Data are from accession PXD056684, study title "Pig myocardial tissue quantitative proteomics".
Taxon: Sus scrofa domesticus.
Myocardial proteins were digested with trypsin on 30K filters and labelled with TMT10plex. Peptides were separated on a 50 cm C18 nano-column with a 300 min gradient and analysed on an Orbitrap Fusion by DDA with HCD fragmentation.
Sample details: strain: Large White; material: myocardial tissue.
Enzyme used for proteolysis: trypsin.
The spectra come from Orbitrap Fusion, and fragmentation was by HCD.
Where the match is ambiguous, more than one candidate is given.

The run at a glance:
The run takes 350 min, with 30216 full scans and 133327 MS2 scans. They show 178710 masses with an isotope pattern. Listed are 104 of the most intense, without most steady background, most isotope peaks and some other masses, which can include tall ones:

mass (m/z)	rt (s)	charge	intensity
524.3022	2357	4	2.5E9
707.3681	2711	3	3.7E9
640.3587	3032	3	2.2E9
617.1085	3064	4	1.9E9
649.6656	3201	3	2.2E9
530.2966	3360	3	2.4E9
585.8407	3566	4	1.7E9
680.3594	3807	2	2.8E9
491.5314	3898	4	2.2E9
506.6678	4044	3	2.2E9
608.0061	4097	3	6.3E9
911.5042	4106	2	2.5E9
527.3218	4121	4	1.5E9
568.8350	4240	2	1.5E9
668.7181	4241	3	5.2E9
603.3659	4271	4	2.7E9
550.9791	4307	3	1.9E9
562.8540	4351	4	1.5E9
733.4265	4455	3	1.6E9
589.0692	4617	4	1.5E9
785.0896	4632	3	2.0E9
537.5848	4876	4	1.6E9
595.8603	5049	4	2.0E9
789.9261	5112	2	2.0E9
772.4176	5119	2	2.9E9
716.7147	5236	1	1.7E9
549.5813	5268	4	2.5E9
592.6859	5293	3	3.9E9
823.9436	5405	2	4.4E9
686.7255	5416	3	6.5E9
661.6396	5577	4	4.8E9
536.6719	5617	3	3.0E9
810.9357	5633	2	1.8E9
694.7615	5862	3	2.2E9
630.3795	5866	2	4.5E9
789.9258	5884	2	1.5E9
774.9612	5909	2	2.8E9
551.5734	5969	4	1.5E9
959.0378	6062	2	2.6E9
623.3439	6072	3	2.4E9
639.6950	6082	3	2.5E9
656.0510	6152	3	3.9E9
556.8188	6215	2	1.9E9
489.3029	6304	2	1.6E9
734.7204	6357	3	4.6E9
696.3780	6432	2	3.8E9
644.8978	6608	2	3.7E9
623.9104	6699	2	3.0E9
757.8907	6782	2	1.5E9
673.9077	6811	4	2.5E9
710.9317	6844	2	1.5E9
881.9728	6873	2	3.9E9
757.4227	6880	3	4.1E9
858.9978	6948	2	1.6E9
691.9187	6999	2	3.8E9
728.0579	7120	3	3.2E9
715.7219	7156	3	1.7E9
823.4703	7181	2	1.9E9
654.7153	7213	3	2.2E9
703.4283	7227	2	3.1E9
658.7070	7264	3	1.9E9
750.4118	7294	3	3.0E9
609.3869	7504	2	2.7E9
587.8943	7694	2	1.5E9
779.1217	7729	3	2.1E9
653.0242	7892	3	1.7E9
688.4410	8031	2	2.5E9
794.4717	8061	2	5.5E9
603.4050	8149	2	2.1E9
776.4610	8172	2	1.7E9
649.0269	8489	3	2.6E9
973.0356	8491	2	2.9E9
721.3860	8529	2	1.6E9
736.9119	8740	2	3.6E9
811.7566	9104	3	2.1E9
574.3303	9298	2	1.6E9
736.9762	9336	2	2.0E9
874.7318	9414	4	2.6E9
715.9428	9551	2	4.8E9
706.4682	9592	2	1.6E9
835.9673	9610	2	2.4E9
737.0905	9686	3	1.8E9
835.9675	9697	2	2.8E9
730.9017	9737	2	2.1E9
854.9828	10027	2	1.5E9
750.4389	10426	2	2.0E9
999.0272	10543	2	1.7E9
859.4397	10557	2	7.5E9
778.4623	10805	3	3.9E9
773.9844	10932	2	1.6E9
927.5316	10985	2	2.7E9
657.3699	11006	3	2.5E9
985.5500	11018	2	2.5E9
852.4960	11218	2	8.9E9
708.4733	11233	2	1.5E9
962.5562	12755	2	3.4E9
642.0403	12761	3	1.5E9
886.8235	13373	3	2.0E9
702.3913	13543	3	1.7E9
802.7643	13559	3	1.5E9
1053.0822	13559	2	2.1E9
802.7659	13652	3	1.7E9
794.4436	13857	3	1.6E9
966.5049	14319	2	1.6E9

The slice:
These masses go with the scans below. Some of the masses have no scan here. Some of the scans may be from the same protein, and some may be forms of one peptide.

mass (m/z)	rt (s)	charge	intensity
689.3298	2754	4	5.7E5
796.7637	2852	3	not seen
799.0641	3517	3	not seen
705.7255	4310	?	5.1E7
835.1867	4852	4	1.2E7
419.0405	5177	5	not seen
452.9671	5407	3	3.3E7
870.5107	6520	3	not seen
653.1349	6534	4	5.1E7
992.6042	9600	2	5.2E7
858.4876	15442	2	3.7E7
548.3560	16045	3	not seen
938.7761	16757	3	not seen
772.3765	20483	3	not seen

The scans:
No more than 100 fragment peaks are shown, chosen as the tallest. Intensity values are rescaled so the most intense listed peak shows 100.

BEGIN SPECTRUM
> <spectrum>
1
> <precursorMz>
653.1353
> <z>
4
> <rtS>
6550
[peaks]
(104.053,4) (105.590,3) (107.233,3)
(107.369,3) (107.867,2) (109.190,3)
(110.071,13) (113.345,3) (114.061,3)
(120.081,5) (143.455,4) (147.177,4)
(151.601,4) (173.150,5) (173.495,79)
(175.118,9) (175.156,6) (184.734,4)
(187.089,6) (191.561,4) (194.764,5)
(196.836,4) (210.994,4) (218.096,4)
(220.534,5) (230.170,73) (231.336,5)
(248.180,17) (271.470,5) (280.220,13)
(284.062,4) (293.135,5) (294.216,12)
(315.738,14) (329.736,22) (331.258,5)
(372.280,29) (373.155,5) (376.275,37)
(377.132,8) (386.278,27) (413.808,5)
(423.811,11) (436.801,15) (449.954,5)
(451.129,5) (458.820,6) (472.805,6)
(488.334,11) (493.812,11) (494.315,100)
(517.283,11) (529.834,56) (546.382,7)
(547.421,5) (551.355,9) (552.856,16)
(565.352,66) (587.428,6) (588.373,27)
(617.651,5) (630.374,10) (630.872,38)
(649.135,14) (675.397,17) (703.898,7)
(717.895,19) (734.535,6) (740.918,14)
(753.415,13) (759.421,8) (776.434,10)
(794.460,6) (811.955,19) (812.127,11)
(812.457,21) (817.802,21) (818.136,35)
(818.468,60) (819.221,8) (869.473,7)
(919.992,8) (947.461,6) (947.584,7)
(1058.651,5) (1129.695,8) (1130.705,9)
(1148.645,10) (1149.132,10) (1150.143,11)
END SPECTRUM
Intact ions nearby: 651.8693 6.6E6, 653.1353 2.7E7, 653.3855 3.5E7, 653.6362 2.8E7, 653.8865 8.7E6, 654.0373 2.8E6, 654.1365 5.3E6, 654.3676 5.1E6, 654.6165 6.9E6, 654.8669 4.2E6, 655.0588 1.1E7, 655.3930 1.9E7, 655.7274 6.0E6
Top candidate: not identified

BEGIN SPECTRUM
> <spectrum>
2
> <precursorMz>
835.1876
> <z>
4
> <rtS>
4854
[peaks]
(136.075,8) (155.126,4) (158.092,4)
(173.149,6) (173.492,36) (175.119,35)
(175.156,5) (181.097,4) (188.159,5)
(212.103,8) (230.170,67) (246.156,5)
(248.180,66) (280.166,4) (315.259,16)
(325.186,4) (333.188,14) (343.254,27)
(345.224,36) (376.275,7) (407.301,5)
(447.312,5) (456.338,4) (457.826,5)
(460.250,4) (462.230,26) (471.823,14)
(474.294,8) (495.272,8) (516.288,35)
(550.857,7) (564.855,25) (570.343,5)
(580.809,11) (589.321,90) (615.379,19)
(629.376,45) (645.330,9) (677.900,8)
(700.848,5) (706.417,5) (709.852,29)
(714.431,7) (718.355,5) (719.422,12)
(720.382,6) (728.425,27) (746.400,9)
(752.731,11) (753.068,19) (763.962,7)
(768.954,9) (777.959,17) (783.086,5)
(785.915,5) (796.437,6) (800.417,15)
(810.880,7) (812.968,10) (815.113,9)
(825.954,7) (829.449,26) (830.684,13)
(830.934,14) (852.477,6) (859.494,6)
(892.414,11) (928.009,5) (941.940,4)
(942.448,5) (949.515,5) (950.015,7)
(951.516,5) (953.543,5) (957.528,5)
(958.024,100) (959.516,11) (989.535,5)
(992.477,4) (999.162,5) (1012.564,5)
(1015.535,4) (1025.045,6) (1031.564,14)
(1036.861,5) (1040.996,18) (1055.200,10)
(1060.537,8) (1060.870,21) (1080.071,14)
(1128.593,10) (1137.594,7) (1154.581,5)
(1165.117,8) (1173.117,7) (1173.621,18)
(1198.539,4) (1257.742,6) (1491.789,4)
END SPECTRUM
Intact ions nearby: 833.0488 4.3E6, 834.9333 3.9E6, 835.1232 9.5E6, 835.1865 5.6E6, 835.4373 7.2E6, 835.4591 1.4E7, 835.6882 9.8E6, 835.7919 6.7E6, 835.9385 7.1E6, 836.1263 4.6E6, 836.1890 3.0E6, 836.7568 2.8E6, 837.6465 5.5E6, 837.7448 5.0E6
Top candidate: (tmt)-LLK(tmt)EGEEPTVYSDEEEPK(tmt)DESAR (prob. 99%)
Source protein: Membrane-associated progesterone receptor component 1 (PGRMC1, Q95250)
Peak assignments:
* 175.119 = y1
* 246.156 = y2
* 333.188 = y3
* 462.230 = y4
* 1031.564 = y7
* 516.288 = y7^2+
* 580.809 = y8^2+
* 645.330 = y9^2+
* 709.852 = y10^2+
* 810.880 = y12^2+
* 892.414 = y13^2+
* 941.940 = y14^2+
* 992.477 = y15^2+
* 1040.996 = y16^2+
* 1198.539 = y19^2+
* 999.162 = y22^3+
* 343.254 = b1
* 456.338 = b2
* 407.301 = b3^2+
* 471.823 = b4^2+
* 564.855 = b6^2+
* 1257.742 = b7
* 629.376 = b7^2+
* 677.900 = b8^2+
* 728.425 = b9^2+
* 777.959 = b10^2+
* 859.494 = b11^2+
* 1025.045 = b14^2+
* 1055.200 = b22^3+
* 158.092 = y1-17
* 700.848 = y10-18^2+
* 719.422 = b9-18^2+
* 768.954 = b10-18^2+
* 951.516 = b13-18^2+
* 315.259 = a1
* 830.684 = p-18^4+
* 830.934 = p-17^4+
* 570.343 = internal-PK(tmt)D
* 136.075 = Imm-Y
* 230.170 = tag ion
* 942.448 = y14^2+ isotope

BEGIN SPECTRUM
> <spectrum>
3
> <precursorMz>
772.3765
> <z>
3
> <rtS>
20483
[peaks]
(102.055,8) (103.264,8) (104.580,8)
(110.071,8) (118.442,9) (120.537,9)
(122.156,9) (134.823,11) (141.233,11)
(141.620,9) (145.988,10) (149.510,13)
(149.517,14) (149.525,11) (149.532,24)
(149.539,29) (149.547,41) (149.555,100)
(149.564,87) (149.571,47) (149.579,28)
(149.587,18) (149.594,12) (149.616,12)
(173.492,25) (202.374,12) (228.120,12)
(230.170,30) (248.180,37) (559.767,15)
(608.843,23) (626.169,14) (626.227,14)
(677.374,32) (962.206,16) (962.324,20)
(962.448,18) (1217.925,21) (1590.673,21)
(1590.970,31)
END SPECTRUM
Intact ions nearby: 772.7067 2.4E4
Top candidate: (tmt)-C(cam)LDWWQAGPMYQIYPR selected as M+2 (prob. 55%); anything else (prob. 45%)
Source protein: Amino acid transporter heavy chain SLC3A1 (A0A8D0WG47), if the peptide is right
Peak assignments:
* 962.448 = y15^2+
* 230.170 = tag ion

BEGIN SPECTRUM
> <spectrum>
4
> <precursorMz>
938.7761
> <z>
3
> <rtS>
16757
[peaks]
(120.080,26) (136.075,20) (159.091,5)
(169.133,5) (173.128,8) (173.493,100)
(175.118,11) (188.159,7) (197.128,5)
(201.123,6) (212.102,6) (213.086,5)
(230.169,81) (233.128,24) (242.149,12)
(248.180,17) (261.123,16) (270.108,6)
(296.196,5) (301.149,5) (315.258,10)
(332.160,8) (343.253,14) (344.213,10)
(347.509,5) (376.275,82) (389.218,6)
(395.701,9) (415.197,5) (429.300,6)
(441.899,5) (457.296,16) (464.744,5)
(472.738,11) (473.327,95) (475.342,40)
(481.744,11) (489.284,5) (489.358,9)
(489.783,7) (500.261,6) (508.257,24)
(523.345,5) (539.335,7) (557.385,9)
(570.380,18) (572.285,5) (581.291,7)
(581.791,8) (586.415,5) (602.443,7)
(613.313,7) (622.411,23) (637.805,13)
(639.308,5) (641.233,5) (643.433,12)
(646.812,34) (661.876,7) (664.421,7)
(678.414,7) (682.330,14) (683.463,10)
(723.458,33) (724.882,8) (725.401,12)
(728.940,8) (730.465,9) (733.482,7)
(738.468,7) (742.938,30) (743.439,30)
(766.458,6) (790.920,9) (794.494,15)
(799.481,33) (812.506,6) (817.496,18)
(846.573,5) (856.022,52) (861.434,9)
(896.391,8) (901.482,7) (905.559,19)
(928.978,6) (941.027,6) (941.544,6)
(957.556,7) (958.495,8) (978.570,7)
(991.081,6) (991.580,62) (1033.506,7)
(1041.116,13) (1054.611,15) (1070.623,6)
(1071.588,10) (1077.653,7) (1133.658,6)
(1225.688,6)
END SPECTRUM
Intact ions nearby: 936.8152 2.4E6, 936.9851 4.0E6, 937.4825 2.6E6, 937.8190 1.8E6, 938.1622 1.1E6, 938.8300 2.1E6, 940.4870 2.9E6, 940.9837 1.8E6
Top candidate: no peptide assigned
Seems to contain ions of: (tmt)-NIILEEGK(tmt)EILVGDVGQTVDDPYATFVK(tmt) (4+, m/z 938.28): y1 376.275, b2 457.296, y2 475.342, b3 570.380, y3 622.411, b4 683.463, y4 723.458, y5 794.494, b5 812.506, b6 941.544, y6 957.556, y7 1054.611

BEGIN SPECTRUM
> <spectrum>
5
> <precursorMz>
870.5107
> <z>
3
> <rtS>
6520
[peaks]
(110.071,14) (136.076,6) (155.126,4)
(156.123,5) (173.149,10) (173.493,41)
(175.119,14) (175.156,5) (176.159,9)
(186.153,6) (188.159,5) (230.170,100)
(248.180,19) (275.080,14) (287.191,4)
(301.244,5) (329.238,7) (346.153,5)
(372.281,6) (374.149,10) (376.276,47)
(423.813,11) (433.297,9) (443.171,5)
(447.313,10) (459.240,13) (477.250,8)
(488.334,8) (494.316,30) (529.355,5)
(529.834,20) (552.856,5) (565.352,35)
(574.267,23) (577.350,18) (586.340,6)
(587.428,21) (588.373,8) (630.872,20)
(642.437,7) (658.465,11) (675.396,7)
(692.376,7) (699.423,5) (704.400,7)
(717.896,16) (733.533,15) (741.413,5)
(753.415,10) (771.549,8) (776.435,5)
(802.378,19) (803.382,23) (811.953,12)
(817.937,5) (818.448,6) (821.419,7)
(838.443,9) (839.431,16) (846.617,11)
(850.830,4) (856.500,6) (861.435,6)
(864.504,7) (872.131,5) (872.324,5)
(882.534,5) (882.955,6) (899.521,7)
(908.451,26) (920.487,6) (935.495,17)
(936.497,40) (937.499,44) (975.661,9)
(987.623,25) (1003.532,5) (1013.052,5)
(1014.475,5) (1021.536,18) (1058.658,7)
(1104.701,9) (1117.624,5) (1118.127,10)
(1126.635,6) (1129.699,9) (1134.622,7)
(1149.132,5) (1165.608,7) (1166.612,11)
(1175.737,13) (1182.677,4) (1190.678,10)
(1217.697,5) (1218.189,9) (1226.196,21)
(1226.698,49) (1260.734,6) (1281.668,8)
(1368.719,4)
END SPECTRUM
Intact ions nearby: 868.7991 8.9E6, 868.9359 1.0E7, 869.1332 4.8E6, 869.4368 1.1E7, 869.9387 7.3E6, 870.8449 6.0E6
Top candidate: (tmt)-K(tmt)ALTDAGC(cam)NLNPLQYIK(tmt) selected as M+3 (prob. 25%); anything else (prob. 75%)
Source protein: Sec1 family domain-containing protein 1 (SCFD1, A0A8D1JFD4), if the peptide is right
Peak assignments:
* 376.276 = y1
* 587.428 = b1
* 658.465 = b2
* 771.549 = b3
* 987.623 = b5
* 494.316 = b5^2+
* 1058.658 = b6
* 529.834 = b6^2+
* 136.076 = Imm-Y
* 230.170 = tag ion

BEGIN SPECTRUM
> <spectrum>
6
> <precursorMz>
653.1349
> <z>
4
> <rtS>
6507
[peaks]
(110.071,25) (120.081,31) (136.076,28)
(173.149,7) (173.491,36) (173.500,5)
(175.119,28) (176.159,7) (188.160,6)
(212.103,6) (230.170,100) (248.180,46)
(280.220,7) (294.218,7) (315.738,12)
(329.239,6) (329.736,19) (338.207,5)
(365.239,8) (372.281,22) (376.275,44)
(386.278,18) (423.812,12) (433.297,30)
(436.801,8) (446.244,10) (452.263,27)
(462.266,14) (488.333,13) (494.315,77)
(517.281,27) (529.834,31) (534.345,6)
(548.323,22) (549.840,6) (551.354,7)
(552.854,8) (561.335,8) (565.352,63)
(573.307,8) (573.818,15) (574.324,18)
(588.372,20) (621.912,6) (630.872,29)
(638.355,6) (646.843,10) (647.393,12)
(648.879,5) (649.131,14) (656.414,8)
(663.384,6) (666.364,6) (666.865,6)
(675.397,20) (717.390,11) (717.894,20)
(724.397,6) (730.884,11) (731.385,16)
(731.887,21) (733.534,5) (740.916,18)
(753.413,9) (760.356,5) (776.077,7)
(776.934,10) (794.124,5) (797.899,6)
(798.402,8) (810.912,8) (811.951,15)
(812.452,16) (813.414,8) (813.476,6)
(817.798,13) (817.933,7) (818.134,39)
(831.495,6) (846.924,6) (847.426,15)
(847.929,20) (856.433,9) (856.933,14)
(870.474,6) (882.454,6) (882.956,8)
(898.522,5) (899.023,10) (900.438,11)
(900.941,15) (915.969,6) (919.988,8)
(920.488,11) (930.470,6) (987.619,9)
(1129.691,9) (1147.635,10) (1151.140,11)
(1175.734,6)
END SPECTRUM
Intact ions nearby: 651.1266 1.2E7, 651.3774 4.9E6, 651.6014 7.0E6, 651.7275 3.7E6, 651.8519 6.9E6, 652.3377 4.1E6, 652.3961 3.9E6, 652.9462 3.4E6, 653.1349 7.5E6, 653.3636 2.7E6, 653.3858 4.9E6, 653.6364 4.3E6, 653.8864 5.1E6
Top candidate: (tmt)-K(tmt)ALTDAGC(cam)NLNPLQYIK(tmt) selected as M+3 (prob. 85%); anything else (prob. 15%)
Source protein: Sec1 family domain-containing protein 1 (SCFD1, A0A8D1JFD4)
Peak assignments:
* 376.275 = y1
* 294.218 = b1^2+
* 329.736 = b2^2+
* 386.278 = b3^2+
* 436.801 = b4^2+
* 987.619 = b5
* 494.315 = b5^2+
* 529.834 = b6^2+
* 638.355 = b8^2+
* 136.076 = Imm-Y
* 230.170 = tag ion

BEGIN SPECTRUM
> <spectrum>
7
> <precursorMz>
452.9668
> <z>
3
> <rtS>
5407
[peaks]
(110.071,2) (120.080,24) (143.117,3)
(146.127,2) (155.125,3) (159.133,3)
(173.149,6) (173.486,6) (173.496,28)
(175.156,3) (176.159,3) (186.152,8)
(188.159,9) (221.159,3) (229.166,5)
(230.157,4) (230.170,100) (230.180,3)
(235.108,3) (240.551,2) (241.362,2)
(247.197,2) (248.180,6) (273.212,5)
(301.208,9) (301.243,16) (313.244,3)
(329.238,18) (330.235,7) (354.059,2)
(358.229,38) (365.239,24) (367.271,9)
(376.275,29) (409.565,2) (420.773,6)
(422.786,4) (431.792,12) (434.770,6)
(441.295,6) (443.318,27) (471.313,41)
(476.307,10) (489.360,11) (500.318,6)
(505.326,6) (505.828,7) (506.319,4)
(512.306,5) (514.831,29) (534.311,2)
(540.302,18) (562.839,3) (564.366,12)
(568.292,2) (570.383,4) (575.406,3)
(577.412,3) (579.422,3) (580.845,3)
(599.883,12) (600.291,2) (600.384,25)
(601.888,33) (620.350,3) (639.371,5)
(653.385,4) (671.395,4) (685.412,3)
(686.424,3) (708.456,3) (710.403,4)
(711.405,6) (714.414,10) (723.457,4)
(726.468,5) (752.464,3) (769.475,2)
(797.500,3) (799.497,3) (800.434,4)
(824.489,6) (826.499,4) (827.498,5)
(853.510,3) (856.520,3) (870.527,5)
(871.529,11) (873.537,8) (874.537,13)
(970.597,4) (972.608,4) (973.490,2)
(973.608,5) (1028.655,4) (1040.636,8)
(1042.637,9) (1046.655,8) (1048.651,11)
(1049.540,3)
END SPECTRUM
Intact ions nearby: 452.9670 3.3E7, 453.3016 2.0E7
Top candidate: (tmt)-VISLPELK(tmt) (prob. 85%); anything else (prob. 15%)
Source protein: SPARC-related modular calcium-binding protein 1 isoform X1 (A0A480PM23)
Peak assignments:
* 376.275 = y1
* 489.360 = y2
* 358.229 = y4^2+
* 1028.655 = y7
* 514.831 = y7^2+
* 329.238 = b1
* 505.828 = y7-18^2+
* 506.319 = y7-17^2+
* 301.243 = a1
* 230.170 = tag ion

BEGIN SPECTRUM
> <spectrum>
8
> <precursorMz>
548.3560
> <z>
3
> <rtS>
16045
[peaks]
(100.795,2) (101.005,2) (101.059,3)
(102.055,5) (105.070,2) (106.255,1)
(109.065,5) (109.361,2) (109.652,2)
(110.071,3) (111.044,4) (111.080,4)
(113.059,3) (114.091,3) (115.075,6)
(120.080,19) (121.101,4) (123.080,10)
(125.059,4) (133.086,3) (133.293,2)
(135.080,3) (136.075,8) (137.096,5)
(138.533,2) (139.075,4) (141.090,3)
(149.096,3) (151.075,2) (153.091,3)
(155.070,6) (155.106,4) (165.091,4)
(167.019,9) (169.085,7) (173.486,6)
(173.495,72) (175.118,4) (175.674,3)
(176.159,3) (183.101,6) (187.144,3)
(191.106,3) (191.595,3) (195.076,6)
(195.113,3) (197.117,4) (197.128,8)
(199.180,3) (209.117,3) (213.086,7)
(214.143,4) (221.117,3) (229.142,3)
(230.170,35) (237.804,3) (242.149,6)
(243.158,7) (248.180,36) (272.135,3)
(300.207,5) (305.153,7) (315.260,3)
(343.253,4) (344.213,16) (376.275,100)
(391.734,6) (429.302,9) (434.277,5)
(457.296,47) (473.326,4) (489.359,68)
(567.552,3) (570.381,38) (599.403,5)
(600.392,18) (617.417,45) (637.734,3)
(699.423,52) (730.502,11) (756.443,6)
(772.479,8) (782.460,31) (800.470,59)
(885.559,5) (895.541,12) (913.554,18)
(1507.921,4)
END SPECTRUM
Top candidate: (tmt)-NILETLLQIK(tmt) (prob. 99%)
Source protein: Mitochondrial ribosomal protein S35 (MRPS35, A0A8D1ZGV8)
Peak assignments:
* 376.275 = y1
* 489.359 = y2
* 617.417 = y3
* 730.502 = y4
* 344.213 = b1
* 457.296 = b2
* 570.381 = b3
* 699.423 = b4
* 800.470 = b5
* 913.554 = b6
* 599.403 = y3-18
* 600.392 = y3-17
* 782.460 = b5-18
* 895.541 = b6-18
* 429.302 = a2
* 772.479 = a5
* 885.559 = a6
* 242.149 = internal-LQ
* 102.055 = Imm-E
* 230.170 = tag ion

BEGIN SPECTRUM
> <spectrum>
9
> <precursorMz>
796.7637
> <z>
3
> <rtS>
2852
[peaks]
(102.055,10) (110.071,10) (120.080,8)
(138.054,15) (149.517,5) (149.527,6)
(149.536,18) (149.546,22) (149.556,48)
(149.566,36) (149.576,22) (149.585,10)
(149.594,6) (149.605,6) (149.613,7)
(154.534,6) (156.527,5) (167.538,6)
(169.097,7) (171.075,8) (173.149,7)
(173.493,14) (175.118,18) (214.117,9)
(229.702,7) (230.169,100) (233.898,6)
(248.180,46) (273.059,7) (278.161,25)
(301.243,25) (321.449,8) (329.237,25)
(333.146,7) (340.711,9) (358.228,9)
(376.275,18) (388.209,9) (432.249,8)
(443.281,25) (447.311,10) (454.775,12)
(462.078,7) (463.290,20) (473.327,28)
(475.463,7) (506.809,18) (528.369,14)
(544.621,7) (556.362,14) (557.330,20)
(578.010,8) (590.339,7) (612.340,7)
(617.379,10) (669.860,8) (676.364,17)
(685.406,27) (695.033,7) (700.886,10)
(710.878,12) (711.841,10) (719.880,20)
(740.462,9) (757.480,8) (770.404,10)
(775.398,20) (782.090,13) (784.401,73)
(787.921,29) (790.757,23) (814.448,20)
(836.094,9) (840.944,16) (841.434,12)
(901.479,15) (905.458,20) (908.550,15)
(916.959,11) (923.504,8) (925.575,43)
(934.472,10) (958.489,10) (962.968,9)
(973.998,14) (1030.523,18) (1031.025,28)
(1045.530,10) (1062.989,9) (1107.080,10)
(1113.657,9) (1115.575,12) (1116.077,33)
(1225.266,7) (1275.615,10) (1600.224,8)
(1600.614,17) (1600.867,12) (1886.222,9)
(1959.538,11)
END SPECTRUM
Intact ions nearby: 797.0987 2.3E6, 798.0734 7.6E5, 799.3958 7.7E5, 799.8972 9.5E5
Top candidate: (tmt)-VNLEESSGTETSPAGARPK(tmt) (prob. 99%)
Source protein: Sec1 family domain-containing protein 1 (SCFD1, A0A8D1JFD4)
Peak assignments:
* 376.275 = y1
* 473.327 = y2
* 757.480 = y5
* 925.575 = y7
* 463.290 = y7^2+
* 506.809 = y8^2+
* 1113.657 = y9
* 557.330 = y9^2+
* 700.886 = y12^2+
* 787.921 = y14^2+
* 916.959 = y16^2+
* 1030.523 = y18^2+
* 329.237 = b1
* 443.281 = b2
* 556.362 = b3
* 685.406 = b4
* 814.448 = b5
* 901.479 = b6
* 1045.530 = b8
* 1275.615 = b10
* 958.489 = b17^2+
* 740.462 = y5-17
* 908.550 = y7-17
* 454.775 = y7-17^2+
* 301.243 = a1
* 528.369 = a3
* 790.757 = p-18^3+
* 102.055 = Imm-E
* 230.169 = tag ion
* 1031.025 = y18^2+ isotope

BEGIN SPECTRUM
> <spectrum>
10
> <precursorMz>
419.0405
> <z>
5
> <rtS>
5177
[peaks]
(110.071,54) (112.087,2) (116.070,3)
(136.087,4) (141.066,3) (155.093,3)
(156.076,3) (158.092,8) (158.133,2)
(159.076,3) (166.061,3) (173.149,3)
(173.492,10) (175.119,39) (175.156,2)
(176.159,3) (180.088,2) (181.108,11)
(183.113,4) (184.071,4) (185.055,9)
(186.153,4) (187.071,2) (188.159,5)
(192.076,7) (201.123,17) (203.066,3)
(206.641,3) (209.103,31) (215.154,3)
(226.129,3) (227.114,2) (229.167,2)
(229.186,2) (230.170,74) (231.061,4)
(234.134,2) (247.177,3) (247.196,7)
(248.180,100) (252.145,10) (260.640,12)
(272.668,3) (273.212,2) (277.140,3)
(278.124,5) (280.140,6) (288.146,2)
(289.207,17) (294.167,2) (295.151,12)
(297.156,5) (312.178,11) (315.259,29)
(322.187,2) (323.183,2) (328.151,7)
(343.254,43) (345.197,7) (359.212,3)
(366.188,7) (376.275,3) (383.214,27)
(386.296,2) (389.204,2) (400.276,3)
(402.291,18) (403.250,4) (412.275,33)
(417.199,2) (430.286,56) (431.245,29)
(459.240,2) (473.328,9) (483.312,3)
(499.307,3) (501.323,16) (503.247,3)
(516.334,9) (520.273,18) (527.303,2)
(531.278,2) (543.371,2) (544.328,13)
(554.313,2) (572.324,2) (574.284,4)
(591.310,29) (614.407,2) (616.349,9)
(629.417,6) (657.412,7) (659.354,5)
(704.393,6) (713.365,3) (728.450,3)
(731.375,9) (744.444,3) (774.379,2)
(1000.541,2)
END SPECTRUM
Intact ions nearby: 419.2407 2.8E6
Top candidate: (tmt)-LNSVTDPTGFLRMVRR (prob. 25%); anything else (prob. 75%)
Source protein: Tetratricopeptide repeat protein 28 (A0A4X1VIE4), if the peptide is right
Peak assignments:
* 175.119 = y1
* 430.286 = y3
* 343.254 = b1
* 544.328 = b3
* 744.444 = b5
* 158.092 = y1-17
* 412.275 = y3-18
* 527.303 = b3-17
* 315.259 = a1
* 516.334 = a3
* 112.087 = Imm-R-17
* 230.170 = tag ion

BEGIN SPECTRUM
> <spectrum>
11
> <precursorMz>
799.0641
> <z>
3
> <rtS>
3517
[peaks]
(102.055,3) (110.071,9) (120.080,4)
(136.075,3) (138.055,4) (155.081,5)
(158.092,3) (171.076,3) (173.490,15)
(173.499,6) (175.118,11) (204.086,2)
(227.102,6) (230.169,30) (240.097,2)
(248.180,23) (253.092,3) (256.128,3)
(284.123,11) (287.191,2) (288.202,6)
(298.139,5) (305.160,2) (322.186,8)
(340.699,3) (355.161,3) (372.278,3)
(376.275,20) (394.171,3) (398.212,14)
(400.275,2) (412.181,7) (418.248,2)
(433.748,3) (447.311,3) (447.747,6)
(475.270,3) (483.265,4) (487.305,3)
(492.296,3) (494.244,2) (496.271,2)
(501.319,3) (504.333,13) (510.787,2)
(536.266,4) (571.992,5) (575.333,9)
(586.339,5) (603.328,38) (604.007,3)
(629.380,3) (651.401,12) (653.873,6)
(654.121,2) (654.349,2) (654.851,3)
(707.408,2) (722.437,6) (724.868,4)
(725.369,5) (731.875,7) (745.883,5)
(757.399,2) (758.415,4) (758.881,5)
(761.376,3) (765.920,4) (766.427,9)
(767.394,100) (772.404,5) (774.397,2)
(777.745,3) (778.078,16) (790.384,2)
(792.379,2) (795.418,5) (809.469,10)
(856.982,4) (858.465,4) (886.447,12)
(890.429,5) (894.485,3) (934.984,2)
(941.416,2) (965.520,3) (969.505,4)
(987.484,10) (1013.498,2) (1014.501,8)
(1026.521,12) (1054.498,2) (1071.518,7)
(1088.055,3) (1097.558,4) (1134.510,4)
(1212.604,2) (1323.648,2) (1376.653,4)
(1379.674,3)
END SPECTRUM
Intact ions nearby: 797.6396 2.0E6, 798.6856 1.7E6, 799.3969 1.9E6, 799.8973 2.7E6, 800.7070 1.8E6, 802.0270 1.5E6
Top candidate: not identified

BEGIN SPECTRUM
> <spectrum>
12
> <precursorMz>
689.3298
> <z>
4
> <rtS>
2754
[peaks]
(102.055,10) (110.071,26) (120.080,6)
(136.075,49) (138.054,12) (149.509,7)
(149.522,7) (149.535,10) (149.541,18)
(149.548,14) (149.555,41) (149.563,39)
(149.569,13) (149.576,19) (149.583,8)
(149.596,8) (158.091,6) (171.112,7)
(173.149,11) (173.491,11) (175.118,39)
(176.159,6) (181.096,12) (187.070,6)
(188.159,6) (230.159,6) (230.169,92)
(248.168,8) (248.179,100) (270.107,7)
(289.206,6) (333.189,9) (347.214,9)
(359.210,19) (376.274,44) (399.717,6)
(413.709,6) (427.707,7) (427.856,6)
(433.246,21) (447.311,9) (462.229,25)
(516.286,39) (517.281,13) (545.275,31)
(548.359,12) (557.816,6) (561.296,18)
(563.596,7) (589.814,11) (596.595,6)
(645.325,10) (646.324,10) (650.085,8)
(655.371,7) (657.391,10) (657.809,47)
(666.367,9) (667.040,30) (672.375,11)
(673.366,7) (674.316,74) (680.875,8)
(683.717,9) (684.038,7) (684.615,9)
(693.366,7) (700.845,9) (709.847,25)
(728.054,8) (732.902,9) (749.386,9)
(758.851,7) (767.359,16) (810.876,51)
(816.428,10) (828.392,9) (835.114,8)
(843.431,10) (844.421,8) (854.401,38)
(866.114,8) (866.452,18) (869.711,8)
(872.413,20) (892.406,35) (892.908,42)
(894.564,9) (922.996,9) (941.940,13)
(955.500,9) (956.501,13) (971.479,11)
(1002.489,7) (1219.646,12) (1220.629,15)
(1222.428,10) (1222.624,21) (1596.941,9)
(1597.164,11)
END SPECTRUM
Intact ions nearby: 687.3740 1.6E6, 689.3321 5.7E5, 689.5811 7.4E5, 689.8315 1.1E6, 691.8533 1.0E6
Relative to scan 2, the neutral mass is about 583.43 Da lighter. Shared peaks include that scan's y3, y4, y7^2+, y9^2+, y10^2+, y12^2+, y13^2+ and y14^2+. Moved by the same mass: that scan's b7 to 674.316 (b4 here).
Top candidate: (tmt)-EGEEPTVYSDEEEPK(tmt)DESAR (prob. 99%)
Source protein: Membrane-associated progesterone receptor component 1 (PGRMC1, Q95250)
Peak assignments:
* 175.118 = y1
* 333.189 = y3
* 462.229 = y4
* 516.286 = y7^2+
* 645.325 = y9^2+
* 709.847 = y10^2+
* 767.359 = y11^2+
* 810.876 = y12^2+
* 892.406 = y13^2+
* 941.940 = y14^2+
* 359.210 = b1
* 545.275 = b3
* 674.316 = b4
* 872.413 = b6
* 971.479 = b7
* 158.091 = y1-17
* 700.845 = y10-18^2+
* 758.851 = y11-17^2+
* 854.401 = b6-18
* 517.281 = a3
* 646.324 = a4
* 844.421 = a6
* 102.055 = Imm-E
* 136.075 = Imm-Y
* 230.169 = tag ion
* 892.908 = y13^2+ isotope

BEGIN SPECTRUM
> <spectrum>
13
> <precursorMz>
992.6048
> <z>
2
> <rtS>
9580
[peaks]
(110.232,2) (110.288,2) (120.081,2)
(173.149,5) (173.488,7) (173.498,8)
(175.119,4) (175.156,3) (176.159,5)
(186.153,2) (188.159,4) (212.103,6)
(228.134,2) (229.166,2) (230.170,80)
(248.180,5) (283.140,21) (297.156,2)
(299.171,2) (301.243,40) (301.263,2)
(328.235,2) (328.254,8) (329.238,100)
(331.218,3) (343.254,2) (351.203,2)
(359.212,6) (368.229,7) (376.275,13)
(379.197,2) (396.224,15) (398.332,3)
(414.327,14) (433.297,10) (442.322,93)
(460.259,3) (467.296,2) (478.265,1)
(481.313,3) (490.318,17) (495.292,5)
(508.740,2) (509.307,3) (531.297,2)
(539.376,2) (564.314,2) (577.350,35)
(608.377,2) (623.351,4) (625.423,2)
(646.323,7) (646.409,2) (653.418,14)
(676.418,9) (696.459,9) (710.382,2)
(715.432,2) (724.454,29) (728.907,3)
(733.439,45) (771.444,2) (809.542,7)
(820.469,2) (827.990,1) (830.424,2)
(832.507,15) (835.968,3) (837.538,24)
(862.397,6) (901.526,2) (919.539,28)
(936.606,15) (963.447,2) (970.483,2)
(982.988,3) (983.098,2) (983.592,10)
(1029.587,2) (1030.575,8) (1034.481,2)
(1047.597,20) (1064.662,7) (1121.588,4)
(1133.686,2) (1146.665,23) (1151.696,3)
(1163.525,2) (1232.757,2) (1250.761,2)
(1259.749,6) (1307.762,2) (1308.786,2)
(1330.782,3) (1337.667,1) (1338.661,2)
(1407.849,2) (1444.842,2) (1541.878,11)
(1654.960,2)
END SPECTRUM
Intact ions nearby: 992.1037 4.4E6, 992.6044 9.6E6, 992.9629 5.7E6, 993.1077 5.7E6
Top candidate: (tmt)-VLPNAIVQSVGVSGGK(tmt) selected as M+1 (prob. 90%)
Source protein: Apoptosis-inducing factor 1, mitochondrial (AIFM1, A0A0B8RTX7)
Peak assignments:
* 376.275 = y1
* 433.297 = y2
* 490.318 = y3
* 577.350 = y4
* 676.418 = y5
* 733.439 = y6
* 832.507 = y7
* 919.539 = y8
* 1047.597 = y9
* 1146.665 = y10
* 1259.749 = y11
* 1330.782 = y12
* 1541.878 = y14
* 771.444 = y14^2+
* 1654.960 = y15
* 827.990 = y15^2+
* 329.238 = b1
* 442.322 = b2
* 539.376 = b3
* 653.418 = b4
* 724.454 = b5
* 837.538 = b6
* 936.606 = b7
* 1064.662 = b8
* 1151.696 = b9
* 1250.761 = b10
* 715.432 = y6-18
* 901.526 = y8-18
* 1029.587 = y9-18
* 1030.575 = y9-17
* 1133.686 = b9-18
* 1232.757 = b10-18
* 301.243 = a1
* 414.327 = a2
* 625.423 = a4
* 696.459 = a5
* 809.542 = a6
* 983.098 = p-18^2+
* 983.592 = p-17^2+
* 212.103 = internal-PN
* 228.134 = internal-VQ
* 283.140 = internal-PNA
* 299.171 = internal-NAI
* 396.224 = internal-LPNA
* 495.292 = internal-PNAIV
* 623.351 = internal-PNAIVQ
* 230.170 = tag ion

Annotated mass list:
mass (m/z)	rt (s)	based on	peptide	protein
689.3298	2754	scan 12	(tmt)-EGEEPTVYSDEEEPK(tmt)DESAR	PGRMC1
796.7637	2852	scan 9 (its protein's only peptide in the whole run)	(tmt)-VNLEESSGTETSPAGARPK(tmt)	SCFD1 (rests on one peptide)
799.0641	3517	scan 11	unknown	-
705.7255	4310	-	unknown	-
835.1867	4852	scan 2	(tmt)-LLK(tmt)EGEEPTVYSDEEEPK(tmt)DESAR	PGRMC1
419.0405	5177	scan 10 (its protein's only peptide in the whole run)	(tmt)-LNSVTDPTGFLRMVRR (only a guess)	Tetratricopeptide repeat protein 28 (A0A4X1VIE4), if the peptide is right (rests on one peptide)
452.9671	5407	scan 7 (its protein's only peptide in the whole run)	(tmt)-VISLPELK(tmt)	SPARC-related modular calcium-binding protein 1 isoform X1 (A0A480PM23) (rests on one peptide)
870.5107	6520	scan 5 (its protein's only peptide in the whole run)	(tmt)-K(tmt)ALTDAGC(cam)NLNPLQYIK(tmt) selected as M+3 (only a guess)	SCFD1, if the peptide is right (rests on one peptide)
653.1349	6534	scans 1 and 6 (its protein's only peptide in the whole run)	(tmt)-K(tmt)ALTDAGC(cam)NLNPLQYIK(tmt) selected as M+3	SCFD1 (rests on one peptide)
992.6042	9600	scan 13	(tmt)-VLPNAIVQSVGVSGGK(tmt) selected as M+1	AIFM1
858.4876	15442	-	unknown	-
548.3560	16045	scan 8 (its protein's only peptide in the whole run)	(tmt)-NILETLLQIK(tmt)	MRPS35 (rests on one peptide)
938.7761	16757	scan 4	unknown	-
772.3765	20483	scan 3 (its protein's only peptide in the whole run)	(tmt)-C(cam)LDWWQAGPMYQIYPR selected as M+2 (uncertain)	Amino acid transporter heavy chain SLC3A1 (A0A8D0WG47), if the peptide is right (rests on one peptide)

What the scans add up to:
- Scans 2 and 12: 2 peptides of Membrane-associated progesterone receptor component 1 (PGRMC1, Q95250). These scans cover residues 169-191 of its 194 residues.
- Scans 6 and 9: 2 peptides of Sec1 family domain-containing protein 1 (SCFD1, A0A8D1JFD4). These scans cover residues 291-309 and 477-493 of its 664 residues. Scan 5 may belong here too.